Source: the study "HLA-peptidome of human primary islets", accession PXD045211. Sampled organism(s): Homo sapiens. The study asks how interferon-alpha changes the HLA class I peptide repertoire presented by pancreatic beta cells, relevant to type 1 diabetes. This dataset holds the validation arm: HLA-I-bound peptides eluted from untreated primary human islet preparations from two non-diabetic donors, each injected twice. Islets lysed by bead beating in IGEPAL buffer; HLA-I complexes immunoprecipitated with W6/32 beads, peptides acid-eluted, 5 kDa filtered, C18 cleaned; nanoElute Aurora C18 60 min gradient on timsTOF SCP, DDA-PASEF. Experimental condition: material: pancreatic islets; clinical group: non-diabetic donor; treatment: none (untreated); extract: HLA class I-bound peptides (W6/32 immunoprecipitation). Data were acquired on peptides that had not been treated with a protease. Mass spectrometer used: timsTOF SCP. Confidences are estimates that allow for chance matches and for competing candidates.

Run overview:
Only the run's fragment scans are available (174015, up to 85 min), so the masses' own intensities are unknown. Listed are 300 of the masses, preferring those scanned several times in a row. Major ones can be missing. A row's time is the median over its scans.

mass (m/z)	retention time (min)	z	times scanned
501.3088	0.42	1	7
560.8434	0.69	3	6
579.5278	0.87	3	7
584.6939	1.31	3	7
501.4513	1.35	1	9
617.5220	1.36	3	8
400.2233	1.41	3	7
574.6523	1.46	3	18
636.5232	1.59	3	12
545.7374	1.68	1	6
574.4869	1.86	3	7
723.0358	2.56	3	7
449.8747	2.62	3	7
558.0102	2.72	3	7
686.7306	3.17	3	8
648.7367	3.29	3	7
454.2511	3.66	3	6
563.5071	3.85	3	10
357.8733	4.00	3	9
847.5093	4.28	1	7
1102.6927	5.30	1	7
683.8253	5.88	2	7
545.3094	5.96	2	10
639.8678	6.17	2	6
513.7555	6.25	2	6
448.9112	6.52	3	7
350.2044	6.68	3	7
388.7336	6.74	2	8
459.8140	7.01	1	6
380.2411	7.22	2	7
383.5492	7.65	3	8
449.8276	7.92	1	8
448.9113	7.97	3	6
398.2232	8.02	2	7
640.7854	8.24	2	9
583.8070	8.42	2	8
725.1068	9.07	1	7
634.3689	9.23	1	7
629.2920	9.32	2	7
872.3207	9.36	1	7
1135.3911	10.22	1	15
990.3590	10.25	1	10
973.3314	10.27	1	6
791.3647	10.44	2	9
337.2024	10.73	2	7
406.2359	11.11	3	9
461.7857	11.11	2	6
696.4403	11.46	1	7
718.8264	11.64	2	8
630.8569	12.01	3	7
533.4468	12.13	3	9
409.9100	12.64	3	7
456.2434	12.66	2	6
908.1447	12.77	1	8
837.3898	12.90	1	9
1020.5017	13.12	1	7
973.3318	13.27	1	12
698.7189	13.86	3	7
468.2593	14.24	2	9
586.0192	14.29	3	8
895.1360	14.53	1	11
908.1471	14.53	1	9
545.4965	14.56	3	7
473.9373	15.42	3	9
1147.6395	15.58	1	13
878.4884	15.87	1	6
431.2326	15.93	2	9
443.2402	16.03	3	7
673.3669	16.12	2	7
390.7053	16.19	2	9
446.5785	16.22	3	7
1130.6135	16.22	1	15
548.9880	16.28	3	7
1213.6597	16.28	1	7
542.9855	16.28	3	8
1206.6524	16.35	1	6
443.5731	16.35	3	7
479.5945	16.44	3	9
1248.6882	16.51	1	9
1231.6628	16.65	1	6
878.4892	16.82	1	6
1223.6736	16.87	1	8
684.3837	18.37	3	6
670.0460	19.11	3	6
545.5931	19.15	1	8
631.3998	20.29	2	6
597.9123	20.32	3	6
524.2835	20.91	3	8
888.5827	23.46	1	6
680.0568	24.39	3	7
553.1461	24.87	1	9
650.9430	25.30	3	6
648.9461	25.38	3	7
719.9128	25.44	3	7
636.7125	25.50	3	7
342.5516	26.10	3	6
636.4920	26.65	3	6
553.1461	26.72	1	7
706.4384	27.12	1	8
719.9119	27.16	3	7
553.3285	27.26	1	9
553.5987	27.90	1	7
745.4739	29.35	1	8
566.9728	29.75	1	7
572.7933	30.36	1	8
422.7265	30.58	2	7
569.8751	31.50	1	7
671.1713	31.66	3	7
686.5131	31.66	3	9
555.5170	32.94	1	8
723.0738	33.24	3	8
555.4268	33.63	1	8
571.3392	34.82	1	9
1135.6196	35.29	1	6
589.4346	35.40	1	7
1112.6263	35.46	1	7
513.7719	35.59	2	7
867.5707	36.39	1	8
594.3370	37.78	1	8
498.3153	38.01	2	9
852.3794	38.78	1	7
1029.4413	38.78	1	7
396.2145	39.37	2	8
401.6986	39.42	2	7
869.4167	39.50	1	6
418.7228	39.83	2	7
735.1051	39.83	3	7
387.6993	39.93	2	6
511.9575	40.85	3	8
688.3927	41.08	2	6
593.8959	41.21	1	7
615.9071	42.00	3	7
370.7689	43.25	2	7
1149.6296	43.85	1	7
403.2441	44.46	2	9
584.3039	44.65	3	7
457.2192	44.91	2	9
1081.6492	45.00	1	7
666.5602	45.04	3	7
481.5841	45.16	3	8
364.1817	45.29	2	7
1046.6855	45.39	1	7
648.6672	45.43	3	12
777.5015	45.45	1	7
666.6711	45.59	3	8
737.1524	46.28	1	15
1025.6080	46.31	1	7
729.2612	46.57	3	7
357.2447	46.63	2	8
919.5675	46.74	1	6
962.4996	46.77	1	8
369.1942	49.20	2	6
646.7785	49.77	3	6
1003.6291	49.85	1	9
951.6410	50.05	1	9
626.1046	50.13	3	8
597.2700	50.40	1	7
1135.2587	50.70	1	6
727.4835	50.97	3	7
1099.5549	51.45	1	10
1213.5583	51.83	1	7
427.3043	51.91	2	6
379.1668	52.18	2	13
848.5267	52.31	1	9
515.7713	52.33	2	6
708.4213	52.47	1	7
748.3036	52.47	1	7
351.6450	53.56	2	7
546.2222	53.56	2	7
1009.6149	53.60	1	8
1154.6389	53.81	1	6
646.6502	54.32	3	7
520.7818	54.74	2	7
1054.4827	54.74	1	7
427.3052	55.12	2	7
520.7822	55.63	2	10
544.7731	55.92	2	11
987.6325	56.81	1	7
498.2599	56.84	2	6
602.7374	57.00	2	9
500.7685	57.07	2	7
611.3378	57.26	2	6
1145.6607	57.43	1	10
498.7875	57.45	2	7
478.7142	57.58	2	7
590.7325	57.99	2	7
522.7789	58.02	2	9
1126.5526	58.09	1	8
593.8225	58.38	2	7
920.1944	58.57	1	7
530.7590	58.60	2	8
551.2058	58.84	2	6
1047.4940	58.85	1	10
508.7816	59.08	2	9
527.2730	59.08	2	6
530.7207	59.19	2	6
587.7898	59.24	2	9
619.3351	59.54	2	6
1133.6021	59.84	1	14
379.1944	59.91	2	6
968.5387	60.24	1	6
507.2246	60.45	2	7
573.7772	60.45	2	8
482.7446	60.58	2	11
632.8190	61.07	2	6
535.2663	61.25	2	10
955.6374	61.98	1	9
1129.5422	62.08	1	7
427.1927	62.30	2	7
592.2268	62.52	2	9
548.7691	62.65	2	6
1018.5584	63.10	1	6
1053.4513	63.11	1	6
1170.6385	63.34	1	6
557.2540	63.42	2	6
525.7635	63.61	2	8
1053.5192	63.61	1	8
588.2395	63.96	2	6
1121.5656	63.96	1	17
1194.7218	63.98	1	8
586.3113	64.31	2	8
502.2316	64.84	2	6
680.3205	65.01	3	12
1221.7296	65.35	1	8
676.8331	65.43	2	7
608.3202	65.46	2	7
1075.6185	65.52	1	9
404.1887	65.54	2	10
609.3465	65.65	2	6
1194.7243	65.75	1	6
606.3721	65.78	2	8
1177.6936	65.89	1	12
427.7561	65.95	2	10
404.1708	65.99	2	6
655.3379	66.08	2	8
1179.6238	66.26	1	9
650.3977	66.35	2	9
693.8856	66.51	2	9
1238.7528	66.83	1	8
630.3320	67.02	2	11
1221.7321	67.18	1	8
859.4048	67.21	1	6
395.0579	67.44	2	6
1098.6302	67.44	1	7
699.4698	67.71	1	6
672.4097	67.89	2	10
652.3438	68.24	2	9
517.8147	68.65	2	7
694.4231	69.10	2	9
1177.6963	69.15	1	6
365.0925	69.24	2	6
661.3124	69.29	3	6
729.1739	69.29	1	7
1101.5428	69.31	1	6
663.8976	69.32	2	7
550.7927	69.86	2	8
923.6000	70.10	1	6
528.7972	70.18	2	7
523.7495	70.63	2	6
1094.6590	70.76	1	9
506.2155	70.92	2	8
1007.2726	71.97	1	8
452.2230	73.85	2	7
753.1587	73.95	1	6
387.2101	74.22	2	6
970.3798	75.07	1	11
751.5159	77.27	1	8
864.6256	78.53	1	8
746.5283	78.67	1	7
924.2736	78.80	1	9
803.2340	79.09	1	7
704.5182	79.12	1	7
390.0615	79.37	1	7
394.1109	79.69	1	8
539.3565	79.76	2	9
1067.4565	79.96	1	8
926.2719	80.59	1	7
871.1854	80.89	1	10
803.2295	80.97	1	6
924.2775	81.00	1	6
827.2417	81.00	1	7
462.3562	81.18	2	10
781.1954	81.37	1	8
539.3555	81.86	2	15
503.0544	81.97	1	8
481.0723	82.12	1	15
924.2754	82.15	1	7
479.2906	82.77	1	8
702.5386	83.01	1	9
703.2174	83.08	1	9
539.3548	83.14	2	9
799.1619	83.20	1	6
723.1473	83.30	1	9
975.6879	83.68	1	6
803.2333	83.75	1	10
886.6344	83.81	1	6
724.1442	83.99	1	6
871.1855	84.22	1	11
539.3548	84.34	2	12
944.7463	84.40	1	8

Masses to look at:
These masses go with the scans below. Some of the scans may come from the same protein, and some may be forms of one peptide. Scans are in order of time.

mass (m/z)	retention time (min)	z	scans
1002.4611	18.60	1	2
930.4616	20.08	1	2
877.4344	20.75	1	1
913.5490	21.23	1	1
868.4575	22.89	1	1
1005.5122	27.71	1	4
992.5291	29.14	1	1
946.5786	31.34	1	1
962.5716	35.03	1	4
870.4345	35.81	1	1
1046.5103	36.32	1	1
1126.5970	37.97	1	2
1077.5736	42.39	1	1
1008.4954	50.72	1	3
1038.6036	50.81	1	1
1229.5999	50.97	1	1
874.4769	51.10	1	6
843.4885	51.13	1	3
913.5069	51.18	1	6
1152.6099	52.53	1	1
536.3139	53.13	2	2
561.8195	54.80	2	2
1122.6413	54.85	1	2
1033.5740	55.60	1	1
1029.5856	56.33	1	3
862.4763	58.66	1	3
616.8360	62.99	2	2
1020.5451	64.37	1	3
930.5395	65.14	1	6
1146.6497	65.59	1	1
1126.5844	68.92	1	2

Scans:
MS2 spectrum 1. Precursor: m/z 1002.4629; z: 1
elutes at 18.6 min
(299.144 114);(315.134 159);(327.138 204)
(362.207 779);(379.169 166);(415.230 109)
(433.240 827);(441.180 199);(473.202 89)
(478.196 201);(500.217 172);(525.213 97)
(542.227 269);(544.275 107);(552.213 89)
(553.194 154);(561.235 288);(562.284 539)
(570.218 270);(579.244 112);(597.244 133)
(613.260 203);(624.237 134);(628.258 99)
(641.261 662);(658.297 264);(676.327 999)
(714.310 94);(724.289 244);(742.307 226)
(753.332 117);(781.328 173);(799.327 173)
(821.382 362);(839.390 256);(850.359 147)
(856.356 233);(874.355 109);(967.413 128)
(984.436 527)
Matches: {"YYNEATGGK": "confident"}
From: Tubulin beta chain (TUBB, P07437) (or a close relative)
Labelled peaks:
mz,ion
676.33,y(7)
433.24,y(5)
362.21,y(4)
641.26,b(5)
562.28,y(6)
984.44,precursor-H2O
821.38,y(8)-H2O
570.22,b(4)
542.23,a(4)
839.39,y(8)
724.29,b(6)-H2O
856.36,b(8)
742.31,b(6)
327.14,b(2)
613.26,a(5)
478.20,YNEA internal
441.18,b(3)
799.33,b(7)
781.33,b(7)-H2O
315.13,NEA internal
553.19,b(4)-NH3
624.24,b(5)-NH3
299.14,a(2)
415.23,y(5)-H2O
544.28,y(6)-H2O
714.31,a(6)
552.21,b(4)-H2O

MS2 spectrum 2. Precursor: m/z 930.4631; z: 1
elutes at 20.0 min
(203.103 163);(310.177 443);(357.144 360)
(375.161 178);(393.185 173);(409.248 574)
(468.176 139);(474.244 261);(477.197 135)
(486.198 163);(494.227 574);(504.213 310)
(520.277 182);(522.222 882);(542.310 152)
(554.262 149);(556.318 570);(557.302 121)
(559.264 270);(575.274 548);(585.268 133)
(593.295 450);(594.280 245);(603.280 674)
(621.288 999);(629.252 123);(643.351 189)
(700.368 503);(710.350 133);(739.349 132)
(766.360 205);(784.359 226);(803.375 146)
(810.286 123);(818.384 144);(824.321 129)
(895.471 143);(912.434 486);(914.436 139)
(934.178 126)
Matches: {"TEGSFVYK": "confident"}
From: Rab GDP dissociation inhibitor beta (GDI2, P50395)
Labelled peaks:
mz,ion
621.29,b(6)
522.22,b(5)
603.28,b(6)-H2O
409.25,y(3)
494.23,a(5)
556.32,y(4)
700.37,y(6)
912.43,precursor-H2O
593.30,a(6)
310.18,y(2)
357.14,b(4)-H2O
504.21,b(5)-H2O
784.36,b(7)
766.36,b(7)-H2O
643.35,y(5)
375.16,b(4)
203.10,a(2)

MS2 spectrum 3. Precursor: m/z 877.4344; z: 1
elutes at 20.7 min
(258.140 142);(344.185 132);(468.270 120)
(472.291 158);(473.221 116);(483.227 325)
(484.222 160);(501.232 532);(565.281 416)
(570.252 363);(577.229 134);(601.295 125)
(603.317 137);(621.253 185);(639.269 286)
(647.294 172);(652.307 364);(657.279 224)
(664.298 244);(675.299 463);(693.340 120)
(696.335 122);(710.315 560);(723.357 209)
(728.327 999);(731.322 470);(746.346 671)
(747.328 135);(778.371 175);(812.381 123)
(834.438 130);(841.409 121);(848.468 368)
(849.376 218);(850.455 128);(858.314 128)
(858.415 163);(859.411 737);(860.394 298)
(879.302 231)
Matches: {"GPASSTSSAL": "fairly confident"}
From: Protein CBFA2T2 (CBFA2T2, O43439)
Labelled peaks:
mz,ion
728.33,b(9)-H2O
859.41,precursor-H2O
746.35,b(9)
501.23,b(6)
675.30,b(8)
565.28,y(6)
652.31,y(7)
570.25,b(7)-H2O
483.23,b(6)-H2O
860.39,precursor-NH3
657.28,b(8)-H2O
723.36,y(8)
647.29,a(8)
484.22,b(6)-H2O isotope

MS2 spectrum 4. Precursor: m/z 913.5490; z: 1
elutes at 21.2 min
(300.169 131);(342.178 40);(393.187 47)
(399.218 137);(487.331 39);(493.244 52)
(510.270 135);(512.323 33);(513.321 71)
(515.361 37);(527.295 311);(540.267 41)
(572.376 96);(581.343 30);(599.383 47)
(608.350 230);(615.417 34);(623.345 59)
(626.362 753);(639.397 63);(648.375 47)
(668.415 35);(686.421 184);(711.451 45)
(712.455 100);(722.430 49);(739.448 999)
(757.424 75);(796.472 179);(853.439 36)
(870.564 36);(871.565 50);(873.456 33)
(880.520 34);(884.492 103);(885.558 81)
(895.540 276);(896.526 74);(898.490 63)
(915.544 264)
Matches: {"VQNGKVIGV": "confident"}
From: Rab GDP dissociation inhibitor beta (GDI2, P50395)
Labelled peaks:
mz,ion
739.45,b(7)
626.36,b(6)
527.30,b(5)
895.54,precursor-H2O
608.35,b(6)-H2O
686.42,y(7)
796.47,b(8)
510.27,b(5)-NH3
300.17,NGK internal
572.38,y(6)
896.53,precursor-NH3
711.45,a(7)
342.18,b(3)
515.36,y(5)

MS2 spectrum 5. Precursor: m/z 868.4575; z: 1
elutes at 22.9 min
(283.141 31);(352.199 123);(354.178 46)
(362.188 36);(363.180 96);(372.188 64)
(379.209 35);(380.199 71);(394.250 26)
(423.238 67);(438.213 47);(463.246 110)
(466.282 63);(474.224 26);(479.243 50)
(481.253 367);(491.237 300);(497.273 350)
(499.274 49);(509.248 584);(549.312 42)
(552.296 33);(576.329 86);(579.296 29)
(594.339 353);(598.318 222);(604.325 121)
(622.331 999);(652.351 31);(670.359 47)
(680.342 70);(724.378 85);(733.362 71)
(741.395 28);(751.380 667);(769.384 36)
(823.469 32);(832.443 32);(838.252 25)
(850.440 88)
Matches: {"GAAATHLEV": "confident"}
From: GPI-anchor transamidase component PIGS (PIGS, Q96S52)
Labelled peaks:
mz,ion
622.33,b(7)
751.38,b(8)
509.25,b(6)
481.25,a(6)
594.34,a(7)
497.27,y(4)
491.24,b(6)-H2O
598.32,y(5)
352.20,THL internal
604.33,b(7)-H2O
850.44,precursor-H2O
733.36,b(8)-H2O
380.20,HLE internal
423.24,ATHL internal
372.19,b(5)
354.18,b(5)-H2O
362.19,HLE-H2O internal

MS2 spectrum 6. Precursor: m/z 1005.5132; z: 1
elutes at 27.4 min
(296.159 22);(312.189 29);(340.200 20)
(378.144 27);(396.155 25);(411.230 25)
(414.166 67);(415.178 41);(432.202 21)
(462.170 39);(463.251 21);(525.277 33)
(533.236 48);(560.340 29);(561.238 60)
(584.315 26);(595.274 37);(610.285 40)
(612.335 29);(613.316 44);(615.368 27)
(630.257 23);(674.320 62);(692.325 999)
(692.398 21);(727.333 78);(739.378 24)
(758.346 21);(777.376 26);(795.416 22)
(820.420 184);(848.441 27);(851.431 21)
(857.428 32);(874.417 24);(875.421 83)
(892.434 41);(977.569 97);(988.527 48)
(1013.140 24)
Matches: {"GQKPGGSDFL": "confident"}
From: Alpha-endosulfine (ENSA, O43768) (or a close relative)
Labelled peaks:
mz,ion
692.33,y(7)
820.42,y(8)
727.33,b(8)
414.17,PGGSD internal
674.32,y(7)-H2O
561.24,PGGSDF internal
595.27,y(6)
525.28,b(6)
411.23,b(4)
874.42,b(9)
340.20,KPGG internal

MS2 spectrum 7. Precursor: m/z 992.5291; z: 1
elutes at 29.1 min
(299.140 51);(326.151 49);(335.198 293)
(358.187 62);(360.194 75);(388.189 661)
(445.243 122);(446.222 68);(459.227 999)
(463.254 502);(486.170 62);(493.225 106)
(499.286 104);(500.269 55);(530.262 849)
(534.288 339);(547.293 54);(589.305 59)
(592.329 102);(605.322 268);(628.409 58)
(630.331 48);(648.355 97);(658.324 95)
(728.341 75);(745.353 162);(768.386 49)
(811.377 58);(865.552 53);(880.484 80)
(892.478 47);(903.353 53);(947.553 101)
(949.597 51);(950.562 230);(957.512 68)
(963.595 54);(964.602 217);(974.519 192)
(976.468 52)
Matches: {"(pyro)-QLYAAQSTK": "fairly confident"}
From: Putative lipid scramblase CLPTM1 (CLPTM1, O96005)
Labelled peaks:
mz,ion
459.23,b(4)
530.26,b(5)
388.19,b(3)
463.25,y(4)
534.29,y(5)
335.20,y(3)
605.32,y(6)
745.35,b(7)
445.24,y(4)-H2O
658.32,b(6)
360.19,a(3)
728.34,b(7)-NH3
446.22,y(4)-NH3
768.39,y(7)
630.33,a(6)

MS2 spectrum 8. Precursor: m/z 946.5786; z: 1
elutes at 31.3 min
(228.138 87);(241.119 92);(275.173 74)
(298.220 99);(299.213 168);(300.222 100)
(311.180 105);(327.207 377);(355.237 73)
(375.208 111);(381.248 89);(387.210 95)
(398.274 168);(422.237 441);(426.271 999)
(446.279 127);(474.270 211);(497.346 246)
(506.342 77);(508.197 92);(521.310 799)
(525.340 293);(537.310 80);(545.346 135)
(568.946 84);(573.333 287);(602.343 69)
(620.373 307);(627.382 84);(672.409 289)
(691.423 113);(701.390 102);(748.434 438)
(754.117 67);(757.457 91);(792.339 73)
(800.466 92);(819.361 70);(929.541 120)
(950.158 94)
Matches: {"VVGAVVFQK": "confident"}
From: Vesicular integral-membrane protein VIP36 (LMAN2, Q12907)
Labelled peaks:
mz,ion
426.27,b(5)
521.31,y(4)
422.24,y(3)
748.43,y(7)
327.21,b(4)
620.37,y(5)
525.34,b(6)
672.41,b(7)
497.35,a(6)
474.27,VVFQ internal
299.21,a(4)
398.27,a(5)
929.54,precursor-NH3
691.42,y(6)
375.21,VFQ internal
800.47,b(8)
228.14,VGA internal
275.17,y(2)

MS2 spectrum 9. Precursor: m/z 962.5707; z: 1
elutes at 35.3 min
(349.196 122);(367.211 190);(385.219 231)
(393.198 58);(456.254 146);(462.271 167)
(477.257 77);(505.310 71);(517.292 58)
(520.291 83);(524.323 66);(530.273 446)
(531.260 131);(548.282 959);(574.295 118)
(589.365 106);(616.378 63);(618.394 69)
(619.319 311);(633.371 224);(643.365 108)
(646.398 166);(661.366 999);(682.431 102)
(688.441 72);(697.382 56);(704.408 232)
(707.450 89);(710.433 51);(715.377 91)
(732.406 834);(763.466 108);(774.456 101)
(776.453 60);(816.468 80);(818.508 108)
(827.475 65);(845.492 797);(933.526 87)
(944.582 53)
Matches: {"AQGKYIAIV": "confident"}
From: Rab GDP dissociation inhibitor beta (GDI2, P50395)
Labelled peaks:
mz,ion
661.37,b(6)
548.28,b(5)
732.41,b(7)
845.49,b(8)
530.27,b(5)-H2O
704.41,a(7)
385.22,b(4)
633.37,a(6)
367.21,b(4)-H2O
462.27,GKYI internal
531.26,b(5)-NH3
763.47,y(7)
643.37,b(6)-H2O
715.38,b(7)-NH3
520.29,a(5)
827.48,b(8)-H2O

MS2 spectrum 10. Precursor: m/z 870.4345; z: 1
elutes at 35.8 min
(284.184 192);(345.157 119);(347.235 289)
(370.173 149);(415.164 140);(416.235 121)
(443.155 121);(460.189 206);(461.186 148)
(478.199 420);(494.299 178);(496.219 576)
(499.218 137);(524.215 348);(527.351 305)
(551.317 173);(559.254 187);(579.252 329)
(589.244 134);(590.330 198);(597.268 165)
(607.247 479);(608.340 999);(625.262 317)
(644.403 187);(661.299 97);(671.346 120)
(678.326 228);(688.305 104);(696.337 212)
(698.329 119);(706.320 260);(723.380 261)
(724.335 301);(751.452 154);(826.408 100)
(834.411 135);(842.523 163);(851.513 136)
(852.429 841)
Matches: {"FDGGFTVK": "confident"}
From: Lon protease homolog 2, peroxisomal (LONP2, Q86WA8)
Labelled peaks:
mz,ion
608.34,y(6)
852.43,precursor-H2O
496.22,a(5)
607.25,b(6)-H2O
524.22,b(5)
625.26,b(6)
724.34,b(7)
347.24,y(3)
723.38,y(7)
706.32,b(7)-H2O
696.34,a(7)
590.33,y(6)-H2O
494.30,y(4)
551.32,y(5)
597.27,a(6)

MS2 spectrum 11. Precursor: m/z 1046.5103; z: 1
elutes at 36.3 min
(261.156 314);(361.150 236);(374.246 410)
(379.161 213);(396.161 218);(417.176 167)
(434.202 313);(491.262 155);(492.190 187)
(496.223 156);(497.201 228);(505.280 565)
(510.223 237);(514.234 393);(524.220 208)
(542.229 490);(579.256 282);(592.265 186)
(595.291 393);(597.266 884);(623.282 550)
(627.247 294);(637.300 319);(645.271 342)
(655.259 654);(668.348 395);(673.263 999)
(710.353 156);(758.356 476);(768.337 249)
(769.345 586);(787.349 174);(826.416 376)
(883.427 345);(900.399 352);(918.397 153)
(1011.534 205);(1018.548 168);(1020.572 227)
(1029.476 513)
Matches: {"YGGTYMLNK": "confident"}
From: Rab GDP dissociation inhibitor beta (GDI2, P50395) (or a close relative)
Labelled peaks:
mz,ion
673.26,b(6)
655.26,b(6)-H2O
505.28,y(4)
1029.48,precursor-NH3
542.23,b(5)
374.25,y(3)
668.35,y(5)
514.23,a(5)
826.42,y(7)
900.40,b(8)
883.43,y(8)
645.27,a(6)
261.16,y(2)
768.34,b(7)-H2O
361.15,b(4)-H2O
396.16,TYM internal
379.16,b(4)
524.22,b(5)-H2O

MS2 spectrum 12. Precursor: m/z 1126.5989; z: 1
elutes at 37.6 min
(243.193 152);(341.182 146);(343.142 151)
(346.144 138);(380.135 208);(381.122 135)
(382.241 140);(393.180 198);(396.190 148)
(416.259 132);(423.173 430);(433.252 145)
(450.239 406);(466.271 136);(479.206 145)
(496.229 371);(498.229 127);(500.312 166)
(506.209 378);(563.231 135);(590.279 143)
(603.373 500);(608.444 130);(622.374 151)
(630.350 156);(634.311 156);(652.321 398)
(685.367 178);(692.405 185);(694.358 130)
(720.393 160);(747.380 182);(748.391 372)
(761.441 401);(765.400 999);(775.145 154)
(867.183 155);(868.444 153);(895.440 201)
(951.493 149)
Matches: {"AMYGTKLETI": "confident"}
From: Peripheral plasma membrane protein CASK (CASK, O14936)
Labelled peaks:
mz,ion
765.40,b(7)
603.37,y(5)
423.17,b(4)
450.24,YGTK internal
761.44,y(7)
652.32,b(6)
506.21,b(5)-H2O
747.38,b(7)-H2O
634.31,b(6)-H2O

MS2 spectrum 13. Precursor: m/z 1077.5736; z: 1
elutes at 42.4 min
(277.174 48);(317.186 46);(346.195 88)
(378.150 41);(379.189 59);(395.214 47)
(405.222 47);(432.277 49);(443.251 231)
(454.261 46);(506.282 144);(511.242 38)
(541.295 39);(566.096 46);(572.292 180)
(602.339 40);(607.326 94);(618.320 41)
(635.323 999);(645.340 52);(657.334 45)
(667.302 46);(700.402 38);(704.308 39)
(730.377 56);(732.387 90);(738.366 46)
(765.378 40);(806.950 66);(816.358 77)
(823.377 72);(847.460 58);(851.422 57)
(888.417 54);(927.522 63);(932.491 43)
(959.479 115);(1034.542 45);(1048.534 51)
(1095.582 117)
Matches: {"VMFKEPVEV": "confident"}
From: BTB/POZ domain-containing protein 2 (BTBD2, Q9BX70)
Labelled peaks:
mz,ion
635.32,b(5)
443.25,y(4)
572.29,y(5)
506.28,b(4)
607.33,a(5)
732.39,b(6)
346.20,y(3)
847.46,y(7)
454.26,KEPV internal
700.40,y(6)

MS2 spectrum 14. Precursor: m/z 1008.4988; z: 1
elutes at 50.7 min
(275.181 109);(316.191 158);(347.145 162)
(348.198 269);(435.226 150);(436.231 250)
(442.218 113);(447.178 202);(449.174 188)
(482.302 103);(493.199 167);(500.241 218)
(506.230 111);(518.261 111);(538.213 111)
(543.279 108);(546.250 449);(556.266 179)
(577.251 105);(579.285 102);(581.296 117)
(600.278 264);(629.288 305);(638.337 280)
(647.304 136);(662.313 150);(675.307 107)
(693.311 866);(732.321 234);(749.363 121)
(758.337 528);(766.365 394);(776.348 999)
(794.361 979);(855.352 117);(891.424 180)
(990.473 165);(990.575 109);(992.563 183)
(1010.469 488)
Matches: {"SLFSEETPV": "confident"}
From: Renin receptor (ATP6AP2, O75787)
Labelled peaks:
mz,ion
776.35,b(7)-H2O
794.36,b(7)
693.31,b(6)
546.25,b(5)-H2O
766.37,a(7)
348.20,b(3)
447.18,SEET internal
891.42,b(8)
556.27,y(5)-H2O
493.20,FSEE internal
990.47,precursor-H2O
316.19,y(3)
435.23,b(4)
675.31,b(6)-H2O

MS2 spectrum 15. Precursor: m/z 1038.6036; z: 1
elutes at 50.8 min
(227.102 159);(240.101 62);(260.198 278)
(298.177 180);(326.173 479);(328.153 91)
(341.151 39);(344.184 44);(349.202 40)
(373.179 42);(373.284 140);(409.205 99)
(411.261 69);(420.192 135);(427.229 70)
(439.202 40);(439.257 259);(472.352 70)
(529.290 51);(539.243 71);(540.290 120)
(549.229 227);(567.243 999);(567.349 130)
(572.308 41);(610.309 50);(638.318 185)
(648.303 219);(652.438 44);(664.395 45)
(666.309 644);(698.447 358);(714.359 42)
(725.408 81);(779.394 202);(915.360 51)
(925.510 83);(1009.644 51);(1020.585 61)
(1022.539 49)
Matches: {"(pyro)-QQTPEVIKI": "confident"}
From: Serine/threonine-protein phosphatase 2A regulatory subunit B'' subunit alpha (PPP2R3A, Q06190)
Labelled peaks:
mz,ion
567.24,b(5)
666.31,b(6)
326.17,PEV internal
698.45,y(6)
260.20,y(2)
439.26,PEVI internal
549.23,b(5)-H2O
648.30,b(6)-H2O
779.39,b(7)
638.32,a(6)
227.10,PE internal
373.28,y(3)
420.19,b(4)-H2O
567.35,PEVIK internal
328.15,TPE internal
539.24,a(5)
472.35,y(4)
240.10,b(2)
1020.59,precursor-H2O
341.15,b(3)

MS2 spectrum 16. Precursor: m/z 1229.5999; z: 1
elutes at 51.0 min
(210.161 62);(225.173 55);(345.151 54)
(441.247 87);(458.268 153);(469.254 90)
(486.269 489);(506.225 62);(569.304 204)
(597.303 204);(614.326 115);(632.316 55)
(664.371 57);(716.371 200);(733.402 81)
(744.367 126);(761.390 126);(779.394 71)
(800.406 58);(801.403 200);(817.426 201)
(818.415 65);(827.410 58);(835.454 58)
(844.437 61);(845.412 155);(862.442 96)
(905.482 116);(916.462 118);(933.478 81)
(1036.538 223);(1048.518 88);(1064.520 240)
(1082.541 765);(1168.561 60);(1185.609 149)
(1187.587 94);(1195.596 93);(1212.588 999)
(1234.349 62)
Matches: {"RISEQFTAMF": "fairly confident"}
From: Tubulin beta chain (TUBB, P07437) (or a close relative)
Labelled peaks:
mz,ion
486.27,b(4)
1064.52,b(9)
1036.54,a(9)
597.30,b(5)-NH3
845.41,b(7)-NH3
458.27,a(4)
761.39,b(6)
916.46,b(8)-NH3
905.48,a(8)
614.33,b(5)
862.44,b(7)
933.48,b(8)
733.40,a(6)
506.23,EQFT internal
844.44,b(7)-H2O

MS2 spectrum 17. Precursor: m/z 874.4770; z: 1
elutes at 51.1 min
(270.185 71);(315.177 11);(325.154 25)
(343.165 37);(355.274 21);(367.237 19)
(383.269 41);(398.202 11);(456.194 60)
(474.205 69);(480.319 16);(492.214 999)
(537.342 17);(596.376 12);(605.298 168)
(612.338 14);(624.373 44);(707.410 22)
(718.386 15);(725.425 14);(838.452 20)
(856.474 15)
Matches: {"GVLLPGSTM": "confident"}
From: Lon protease homolog 2, peroxisomal (LONP2, Q86WA8)
Labelled peaks:
mz,ion
492.21,y(5)
605.30,y(6)
270.19,b(3)
474.21,y(5)-H2O
624.37,b(7)
383.27,b(4)
343.17,PGST internal
707.41,b(8)-H2O
355.27,a(4)
537.34,b(6)
480.32,b(5)
856.47,precursor-H2O
718.39,y(7)
725.43,b(8)
596.38,a(7)

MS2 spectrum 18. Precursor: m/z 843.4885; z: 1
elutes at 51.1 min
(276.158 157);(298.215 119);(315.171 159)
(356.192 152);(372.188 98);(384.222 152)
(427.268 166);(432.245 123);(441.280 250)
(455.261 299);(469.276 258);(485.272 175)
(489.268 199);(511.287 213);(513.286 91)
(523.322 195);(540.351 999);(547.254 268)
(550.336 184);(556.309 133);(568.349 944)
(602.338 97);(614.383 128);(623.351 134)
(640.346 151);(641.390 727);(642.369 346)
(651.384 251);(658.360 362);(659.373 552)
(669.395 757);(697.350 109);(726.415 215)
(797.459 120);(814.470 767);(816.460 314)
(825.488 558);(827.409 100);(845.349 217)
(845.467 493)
Matches: {"ALGLGGVTGV": "confident"}
From: BAI1-associated protein 3 (BAIAP3, O94812)
Labelled peaks:
mz,ion
540.35,a(7)
568.35,b(7)
669.40,b(8)
641.39,a(8)
825.49,precursor-H2O
659.37,y(8)
469.28,b(6)
651.38,b(8)-H2O
441.28,a(6)
726.42,b(9)
489.27,y(6)
550.34,b(7)-H2O
315.17,GGVT internal
276.16,y(3)
432.25,y(5)

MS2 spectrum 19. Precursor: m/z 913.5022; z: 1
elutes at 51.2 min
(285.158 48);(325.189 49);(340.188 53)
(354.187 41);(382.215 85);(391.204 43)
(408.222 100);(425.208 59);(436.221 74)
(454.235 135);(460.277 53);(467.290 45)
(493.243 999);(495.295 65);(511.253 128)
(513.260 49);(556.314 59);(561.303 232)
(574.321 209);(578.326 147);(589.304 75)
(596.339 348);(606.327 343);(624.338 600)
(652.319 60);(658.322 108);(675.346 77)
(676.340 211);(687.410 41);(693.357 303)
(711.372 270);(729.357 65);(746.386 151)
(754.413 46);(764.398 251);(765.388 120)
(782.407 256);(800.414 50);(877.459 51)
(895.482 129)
Matches: {"EPINGLSAL": "confident"}
From: Ankyrin repeat and EF-hand domain-containing protein 1 (ANKEF1, Q9NU02)
Labelled peaks:
mz,ion
493.24,b(5)-H2O
624.34,b(6)
596.34,a(6)
606.33,b(6)-H2O
693.36,b(7)-H2O
711.37,b(7)
782.41,b(8)
764.40,b(8)-H2O
574.32,y(6)
454.24,b(4)
511.25,b(5)
765.39,b(8)-NH3
382.22,PING internal
436.22,b(4)-H2O
495.30,PINGL internal
556.31,y(6)-H2O
460.28,y(5)
340.19,b(3)
325.19,PIN internal
285.16,ING internal
754.41,a(8)
687.41,y(7)

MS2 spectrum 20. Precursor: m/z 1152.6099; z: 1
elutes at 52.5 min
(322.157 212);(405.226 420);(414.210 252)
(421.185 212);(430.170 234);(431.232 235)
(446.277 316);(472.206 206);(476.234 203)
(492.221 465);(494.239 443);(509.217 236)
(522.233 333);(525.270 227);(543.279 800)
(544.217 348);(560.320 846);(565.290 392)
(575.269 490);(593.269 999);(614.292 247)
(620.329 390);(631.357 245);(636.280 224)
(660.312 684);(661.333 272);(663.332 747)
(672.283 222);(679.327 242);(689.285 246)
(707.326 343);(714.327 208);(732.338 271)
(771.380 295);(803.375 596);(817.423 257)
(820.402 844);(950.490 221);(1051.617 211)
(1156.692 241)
Matches: {"ATYWANLWK": "fairly confident"}
From: Claudin-10 (CLDN10, P78369)
Labelled peaks:
mz,ion
593.27,b(5)
560.32,y(4)
820.40,b(7)
803.38,b(7)-NH3
575.27,b(5)-H2O
494.24,a(4)
707.33,b(6)
522.23,b(4)
446.28,y(3)
817.42,y(6)
414.21,NLW internal
631.36,y(5)
679.33,a(6)
421.19,YWA internal

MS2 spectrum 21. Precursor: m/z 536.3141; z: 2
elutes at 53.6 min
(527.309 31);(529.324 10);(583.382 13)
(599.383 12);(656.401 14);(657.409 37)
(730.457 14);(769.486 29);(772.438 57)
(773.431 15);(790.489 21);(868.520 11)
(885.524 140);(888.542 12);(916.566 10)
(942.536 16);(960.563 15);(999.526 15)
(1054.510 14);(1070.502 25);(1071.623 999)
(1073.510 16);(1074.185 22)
Matches: {"SVLDKLLFH": "confident"}
From: 5-hydroxytryptamine receptor 3A (HTR3A, P46098)
Labelled peaks:
mz,ion
1071.62,precursor
885.52,y(7)
772.44,y(6)
657.41,y(5)
527.31,precursor-H2O 2+
769.49,b(7)
773.43,y(6) isotope
656.40,b(6)
916.57,b(8)

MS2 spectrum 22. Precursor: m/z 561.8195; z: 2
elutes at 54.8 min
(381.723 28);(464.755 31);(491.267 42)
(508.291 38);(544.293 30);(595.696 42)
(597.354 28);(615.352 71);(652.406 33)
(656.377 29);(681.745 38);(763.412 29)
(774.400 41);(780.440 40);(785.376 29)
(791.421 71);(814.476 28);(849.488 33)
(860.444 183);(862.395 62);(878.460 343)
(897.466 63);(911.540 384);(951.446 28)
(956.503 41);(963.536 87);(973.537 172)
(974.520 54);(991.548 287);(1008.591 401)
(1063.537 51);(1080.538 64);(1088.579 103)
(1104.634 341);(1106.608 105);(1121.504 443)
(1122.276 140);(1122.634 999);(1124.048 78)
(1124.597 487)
Matches: {"NPPKAPWSLL": "confident"}
From: Signal transducer and activator of transcription 2 (STAT2, P52630)
Labelled peaks:
mz,ion
1122.63,precursor
1008.59,y(9)
911.54,y(8)
878.46,b(8)
991.55,b(9)
860.44,b(8)-H2O
973.54,b(9)-H2O
963.54,a(9)
791.42,b(7)
615.35,y(5)
974.52,b(9)-NH3
491.27,b(5)-NH3
774.40,b(7)-NH3
508.29,b(5)
814.48,y(7)

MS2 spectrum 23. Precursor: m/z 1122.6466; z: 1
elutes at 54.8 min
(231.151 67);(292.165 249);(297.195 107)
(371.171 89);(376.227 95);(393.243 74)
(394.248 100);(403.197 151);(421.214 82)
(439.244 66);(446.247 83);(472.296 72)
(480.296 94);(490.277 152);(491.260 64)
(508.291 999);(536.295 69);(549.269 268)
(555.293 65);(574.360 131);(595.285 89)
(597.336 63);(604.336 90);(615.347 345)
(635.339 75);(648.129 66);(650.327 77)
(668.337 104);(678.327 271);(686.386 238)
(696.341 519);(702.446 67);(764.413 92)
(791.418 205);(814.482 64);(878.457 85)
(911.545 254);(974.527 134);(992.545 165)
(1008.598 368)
Same neutral mass as scan 22, at another charge and at about the same time. Recurring here: scan 22's b(5), b(7), b(8), y(5), y(7), y(8) and y(9).
Matches: {"NPPKAPWSLL": "confident"}
From: Signal transducer and activator of transcription 2 (STAT2, P52630)
Labelled peaks:
mz,ion
508.29,b(5)
1008.60,y(9)
615.35,y(5)
911.55,y(8)
686.39,y(6)
791.42,b(7)
490.28,b(5)-H2O
974.53,b(9)-NH3
297.20,PKA internal
394.25,PPKA internal
480.30,a(5)
371.17,PWS internal
878.46,b(8)
814.48,y(7)
491.26,b(5)-NH3
597.34,y(5)-H2O

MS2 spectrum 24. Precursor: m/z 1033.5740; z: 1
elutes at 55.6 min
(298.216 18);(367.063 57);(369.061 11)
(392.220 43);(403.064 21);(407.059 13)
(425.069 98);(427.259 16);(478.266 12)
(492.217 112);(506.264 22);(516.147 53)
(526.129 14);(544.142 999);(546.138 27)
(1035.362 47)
Matches: {"ALLETNPYL": "fairly confident"}
From: Putative lipid scramblase CLPTM1 (CLPTM1, O96005)
Labelled peaks:
mz,ion
392.22,y(3)
506.26,y(4)
298.22,b(3)
427.26,b(4)

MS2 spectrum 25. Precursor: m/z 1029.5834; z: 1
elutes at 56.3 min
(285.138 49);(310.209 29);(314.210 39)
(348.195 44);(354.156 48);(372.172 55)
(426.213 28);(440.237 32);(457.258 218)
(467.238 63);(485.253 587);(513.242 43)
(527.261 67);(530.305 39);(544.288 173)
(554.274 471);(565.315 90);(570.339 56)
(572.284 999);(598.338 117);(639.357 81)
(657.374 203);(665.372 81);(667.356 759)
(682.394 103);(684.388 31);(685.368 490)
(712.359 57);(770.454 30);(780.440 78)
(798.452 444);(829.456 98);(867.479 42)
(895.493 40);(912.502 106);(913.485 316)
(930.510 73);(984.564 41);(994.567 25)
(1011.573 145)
Matches: {"SLFHSILNV": "confident"}
From: BAI1-associated protein 3 (BAIAP3, O94812)
Labelled peaks:
mz,ion
572.28,b(5)
667.36,b(6)-H2O
485.25,b(4)
685.37,b(6)
554.27,b(5)-H2O
798.45,b(7)
457.26,a(4)
657.37,a(6)
544.29,a(5)
1011.57,precursor-H2O
912.50,b(8)
682.39,y(6)
829.46,y(7)
665.37,y(6)-NH3
780.44,b(7)-H2O
467.24,b(4)-H2O
372.17,FHS internal
285.14,FH internal
354.16,FHS-H2O internal
348.20,b(3)
314.21,SIL internal
770.45,a(7)

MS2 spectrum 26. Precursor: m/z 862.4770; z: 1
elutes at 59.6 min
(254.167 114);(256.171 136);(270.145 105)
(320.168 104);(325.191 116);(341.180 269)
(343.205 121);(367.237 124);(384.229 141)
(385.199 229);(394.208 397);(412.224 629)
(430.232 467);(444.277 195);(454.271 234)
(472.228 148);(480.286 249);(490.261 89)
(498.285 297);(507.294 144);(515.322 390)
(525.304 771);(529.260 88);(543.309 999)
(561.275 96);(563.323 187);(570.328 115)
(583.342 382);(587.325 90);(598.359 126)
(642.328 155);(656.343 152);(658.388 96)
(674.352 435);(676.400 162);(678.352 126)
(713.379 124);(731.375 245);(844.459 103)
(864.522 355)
Matches: {"ALASSLMGL": "confident"}
From: Rab GDP dissociation inhibitor beta (GDI2, P50395)
Labelled peaks:
mz,ion
543.31,b(6)
525.30,b(6)-H2O
412.22,b(5)-H2O
430.23,b(5)
674.35,b(7)
515.32,a(6)
731.38,b(8)
656.34,b(7)-H2O
256.17,b(3)
678.35,y(7)
713.38,b(8)-H2O
343.21,b(4)
325.19,b(4)-H2O
320.17,y(3)
844.46,precursor-H2O

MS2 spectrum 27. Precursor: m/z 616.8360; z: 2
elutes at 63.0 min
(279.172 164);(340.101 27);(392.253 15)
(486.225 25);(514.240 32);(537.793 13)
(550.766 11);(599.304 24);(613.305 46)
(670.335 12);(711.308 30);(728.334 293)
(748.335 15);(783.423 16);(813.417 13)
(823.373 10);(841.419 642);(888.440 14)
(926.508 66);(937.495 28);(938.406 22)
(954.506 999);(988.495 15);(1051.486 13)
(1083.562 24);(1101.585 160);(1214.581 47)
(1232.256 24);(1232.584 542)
Matches: {"RNNEVDLLFL": "confident"}
From: Renin receptor (ATP6AP2, O75787)
Labelled peaks:
mz,ion
954.51,b(8)
841.42,b(7)
728.33,b(6)
279.17,y(2)
1101.59,b(9)
926.51,a(8)
613.31,b(5)
514.24,b(4)
711.31,b(6)-NH3
1083.56,b(9)-H2O
392.25,y(3)
813.42,a(7)

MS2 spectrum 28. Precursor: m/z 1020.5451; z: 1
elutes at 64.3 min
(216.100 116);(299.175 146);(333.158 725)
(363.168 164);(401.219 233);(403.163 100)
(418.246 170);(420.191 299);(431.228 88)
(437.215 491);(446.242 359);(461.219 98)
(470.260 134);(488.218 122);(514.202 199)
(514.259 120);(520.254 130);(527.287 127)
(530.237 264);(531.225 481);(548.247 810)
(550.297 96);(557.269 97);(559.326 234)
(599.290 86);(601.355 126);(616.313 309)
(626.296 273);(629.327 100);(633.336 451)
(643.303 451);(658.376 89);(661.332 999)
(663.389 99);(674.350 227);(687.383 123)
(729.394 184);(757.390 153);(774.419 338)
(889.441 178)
Matches: {"SQFGQILDI": "confident"}
From: U1 small nuclear ribonucleoprotein A (SNRPA, P09012)
Labelled peaks:
mz,ion
661.33,b(6)
548.25,b(5)
333.16,QFG internal
531.23,b(5)-NH3
633.34,a(6)
446.24,FGQI internal
774.42,b(7)
420.19,b(4)
530.24,b(5)-H2O
889.44,b(8)
363.17,b(3)
757.39,b(7)-NH3
299.18,GQI internal
470.26,QILD internal
520.25,a(5)
601.36,y(5)
216.10,b(2)
403.16,b(4)-NH3
461.22,QFGQ internal
658.38,y(6)

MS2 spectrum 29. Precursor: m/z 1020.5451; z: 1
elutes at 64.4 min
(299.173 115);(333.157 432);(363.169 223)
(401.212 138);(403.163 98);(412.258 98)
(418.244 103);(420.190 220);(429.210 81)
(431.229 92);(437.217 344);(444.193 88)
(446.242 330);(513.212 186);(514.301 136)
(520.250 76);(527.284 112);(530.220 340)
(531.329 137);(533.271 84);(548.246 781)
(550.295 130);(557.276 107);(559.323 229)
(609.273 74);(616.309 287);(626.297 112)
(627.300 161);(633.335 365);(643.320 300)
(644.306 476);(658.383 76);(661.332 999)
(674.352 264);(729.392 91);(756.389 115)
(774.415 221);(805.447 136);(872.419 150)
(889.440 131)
Same precursor as scan 28 and at about the same time. Shared peaks include that scan's b(3), b(4), b(5), b(6), b(7), b(8) and y(6).
Matches: {"SQFGQILDI": "confident"}
From: U1 small nuclear ribonucleoprotein A (SNRPA, P09012)
Labelled peaks:
mz,ion
661.33,b(6)
548.25,b(5)
644.31,b(6)-NH3
333.16,QFG internal
633.34,a(6)
446.24,FGQI internal
643.32,b(6)-H2O
363.17,b(3)
774.42,b(7)
420.19,b(4)
872.42,b(8)-NH3
805.45,y(7)
889.44,b(8)
299.17,GQI internal
412.26,GQIL internal
403.16,b(4)-NH3
658.38,y(6)
520.25,a(5)

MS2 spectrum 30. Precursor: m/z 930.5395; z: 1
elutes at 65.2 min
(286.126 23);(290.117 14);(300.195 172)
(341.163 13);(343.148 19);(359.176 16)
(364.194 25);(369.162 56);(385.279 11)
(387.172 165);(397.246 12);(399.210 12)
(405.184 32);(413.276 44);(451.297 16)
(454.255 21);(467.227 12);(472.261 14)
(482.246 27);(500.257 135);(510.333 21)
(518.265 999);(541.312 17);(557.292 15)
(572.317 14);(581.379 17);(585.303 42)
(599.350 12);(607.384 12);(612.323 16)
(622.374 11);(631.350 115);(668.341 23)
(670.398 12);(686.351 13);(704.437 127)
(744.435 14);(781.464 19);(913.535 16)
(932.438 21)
Matches: {"SVIIPGMTL": "confident"}
From: Tubby-related protein 3 (TULP3, O75386)
Labelled peaks:
mz,ion
518.27,y(5)
300.20,b(3)
387.17,PGMT internal
500.26,y(5)-H2O
631.35,y(6)
413.28,b(4)
364.19,y(3)
286.13,PGM internal
510.33,b(5)
744.44,y(7)
290.12,GMT internal
399.21,IPGM internal
385.28,a(4)

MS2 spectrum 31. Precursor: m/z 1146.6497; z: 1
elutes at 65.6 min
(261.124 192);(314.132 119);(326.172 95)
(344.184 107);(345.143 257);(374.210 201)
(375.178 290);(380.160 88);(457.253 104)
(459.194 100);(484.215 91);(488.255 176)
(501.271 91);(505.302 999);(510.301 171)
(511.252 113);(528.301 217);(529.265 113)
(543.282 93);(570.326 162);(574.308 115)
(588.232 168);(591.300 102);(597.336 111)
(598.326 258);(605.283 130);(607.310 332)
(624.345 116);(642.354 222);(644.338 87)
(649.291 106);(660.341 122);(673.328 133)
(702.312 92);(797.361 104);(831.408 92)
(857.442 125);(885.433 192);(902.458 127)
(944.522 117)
Matches: {"ALLETNPYLL": "fairly confident"}
From: Putative lipid scramblase CLPTM1 (CLPTM1, O96005)
Labelled peaks:
mz,ion
505.30,y(4)
345.14,ETN internal
642.35,b(6)
528.30,b(5)
374.21,PYL internal
885.43,b(8)-NH3
488.26,NPYL internal
510.30,b(5)-H2O
902.46,b(8)
944.52,y(8)-H2O
624.35,b(6)-H2O
344.18,LET internal
326.17,LET-H2O internal
831.41,y(7)-H2O

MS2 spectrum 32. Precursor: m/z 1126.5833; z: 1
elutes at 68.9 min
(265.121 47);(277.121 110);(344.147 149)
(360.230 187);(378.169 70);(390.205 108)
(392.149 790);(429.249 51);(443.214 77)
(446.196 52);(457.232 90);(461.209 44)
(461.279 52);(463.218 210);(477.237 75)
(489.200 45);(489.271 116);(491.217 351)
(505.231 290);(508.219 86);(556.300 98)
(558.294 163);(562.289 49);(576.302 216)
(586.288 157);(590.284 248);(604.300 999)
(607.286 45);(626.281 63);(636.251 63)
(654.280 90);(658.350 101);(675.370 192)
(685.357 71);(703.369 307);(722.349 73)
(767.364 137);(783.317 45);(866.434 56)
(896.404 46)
Matches: {"VLFEDVYEL": "confident"}
From: Peripheral plasma membrane protein CASK (CASK, O14936)
Labelled peaks:
mz,ion
604.30,b(5)
392.15,FED internal
491.22,FEDV internal
703.37,b(6)
505.23,LFED internal
576.30,a(5)
675.37,a(6)
360.23,b(3)
586.29,b(5)-H2O
344.15,EDV internal
489.27,b(4)
390.21,LFE internal
685.36,b(6)-H2O
378.17,DVY internal
866.43,b(7)
461.28,a(4)
896.40,y(7)-H2O

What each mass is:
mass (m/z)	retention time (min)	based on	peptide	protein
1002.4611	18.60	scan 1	YYNEATGGK	TUBB (or a close relative)
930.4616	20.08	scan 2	TEGSFVYK	GDI2
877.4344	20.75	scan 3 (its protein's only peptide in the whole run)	GPASSTSSAL	CBFA2T2 (rests on one peptide)
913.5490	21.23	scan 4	VQNGKVIGV	GDI2
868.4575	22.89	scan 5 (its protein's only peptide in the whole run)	GAAATHLEV	PIGS (rests on one peptide)
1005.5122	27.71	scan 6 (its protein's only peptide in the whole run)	GQKPGGSDFL	ENSA (or a close relative) (rests on one peptide)
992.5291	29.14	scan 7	(pyro)-QLYAAQSTK	CLPTM1
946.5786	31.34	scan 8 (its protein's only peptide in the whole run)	VVGAVVFQK	LMAN2 (rests on one peptide)
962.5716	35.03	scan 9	AQGKYIAIV	GDI2
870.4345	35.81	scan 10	FDGGFTVK	LONP2
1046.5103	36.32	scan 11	YGGTYMLNK	GDI2 (or a close relative)
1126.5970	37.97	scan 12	AMYGTKLETI	CASK
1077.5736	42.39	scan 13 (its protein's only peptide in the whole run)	VMFKEPVEV	BTBD2 (rests on one peptide)
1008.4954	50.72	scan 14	SLFSEETPV	ATP6AP2
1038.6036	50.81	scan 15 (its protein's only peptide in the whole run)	(pyro)-QQTPEVIKI	PPP2R3A (rests on one peptide)
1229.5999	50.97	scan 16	RISEQFTAMF	TUBB (or a close relative)
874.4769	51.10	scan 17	GVLLPGSTM	LONP2
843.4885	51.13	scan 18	ALGLGGVTGV	BAIAP3
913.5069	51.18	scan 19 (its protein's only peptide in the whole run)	EPINGLSAL	ANKEF1 (rests on one peptide)
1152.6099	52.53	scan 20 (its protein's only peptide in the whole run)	ATYWANLWK	CLDN10 (rests on one peptide)
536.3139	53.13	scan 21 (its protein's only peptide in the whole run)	SVLDKLLFH	HTR3A (rests on one peptide)
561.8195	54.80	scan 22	NPPKAPWSLL	STAT2
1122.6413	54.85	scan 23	NPPKAPWSLL	STAT2
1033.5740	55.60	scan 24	ALLETNPYL	CLPTM1
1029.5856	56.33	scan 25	SLFHSILNV	BAIAP3
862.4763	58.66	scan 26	ALASSLMGL	GDI2
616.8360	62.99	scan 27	RNNEVDLLFL	ATP6AP2
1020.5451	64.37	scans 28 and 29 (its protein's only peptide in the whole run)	SQFGQILDI	SNRPA (rests on one peptide)
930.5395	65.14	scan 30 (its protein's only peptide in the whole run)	SVIIPGMTL	TULP3 (rests on one peptide)
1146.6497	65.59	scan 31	ALLETNPYLL	CLPTM1
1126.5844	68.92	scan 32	VLFEDVYEL	CASK

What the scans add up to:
- Scans 1 and 16: 2 peptides of Tubulin beta chain (TUBB, P07437). These scans cover residues 50-58 and 380-389 of its 444 residues. Each could also come from a close relative.
- Scans 2, 4, 9, 11 and 26: 5 peptides of Rab GDP dissociation inhibitor beta (GDI2, P50395). These scans cover residues 105-112, 126-134, 245-253, 260-268 and 345-353 of its 445 residues. 1 of the peptides could also come from a close relative.
- Scans 7, 24 and 31: 3 peptides of Putative lipid scramblase CLPTM1 (CLPTM1, O96005). These scans cover residues 316-324 and 348-357 of its 669 residues.
- Scans 10 and 17: 2 peptides of Lon protease homolog 2, peroxisomal (LONP2, Q86WA8). These scans cover residues 21-29 and 835-842 of its 852 residues.
- Scans 12 and 32: 2 peptides of Peripheral plasma membrane protein CASK (CASK, O14936). These scans cover residues 6-14 and 814-823 of its 926 residues.
- Scans 14 and 27: 2 peptides of Renin receptor (ATP6AP2, O75787). These scans cover residues 115-123 and 175-184 of its 350 residues.
- Scans 18 and 25: 2 peptides of BAI1-associated protein 3 (BAIAP3, O94812). These scans cover residues 617-625 and 1119-1128 of its 1187 residues.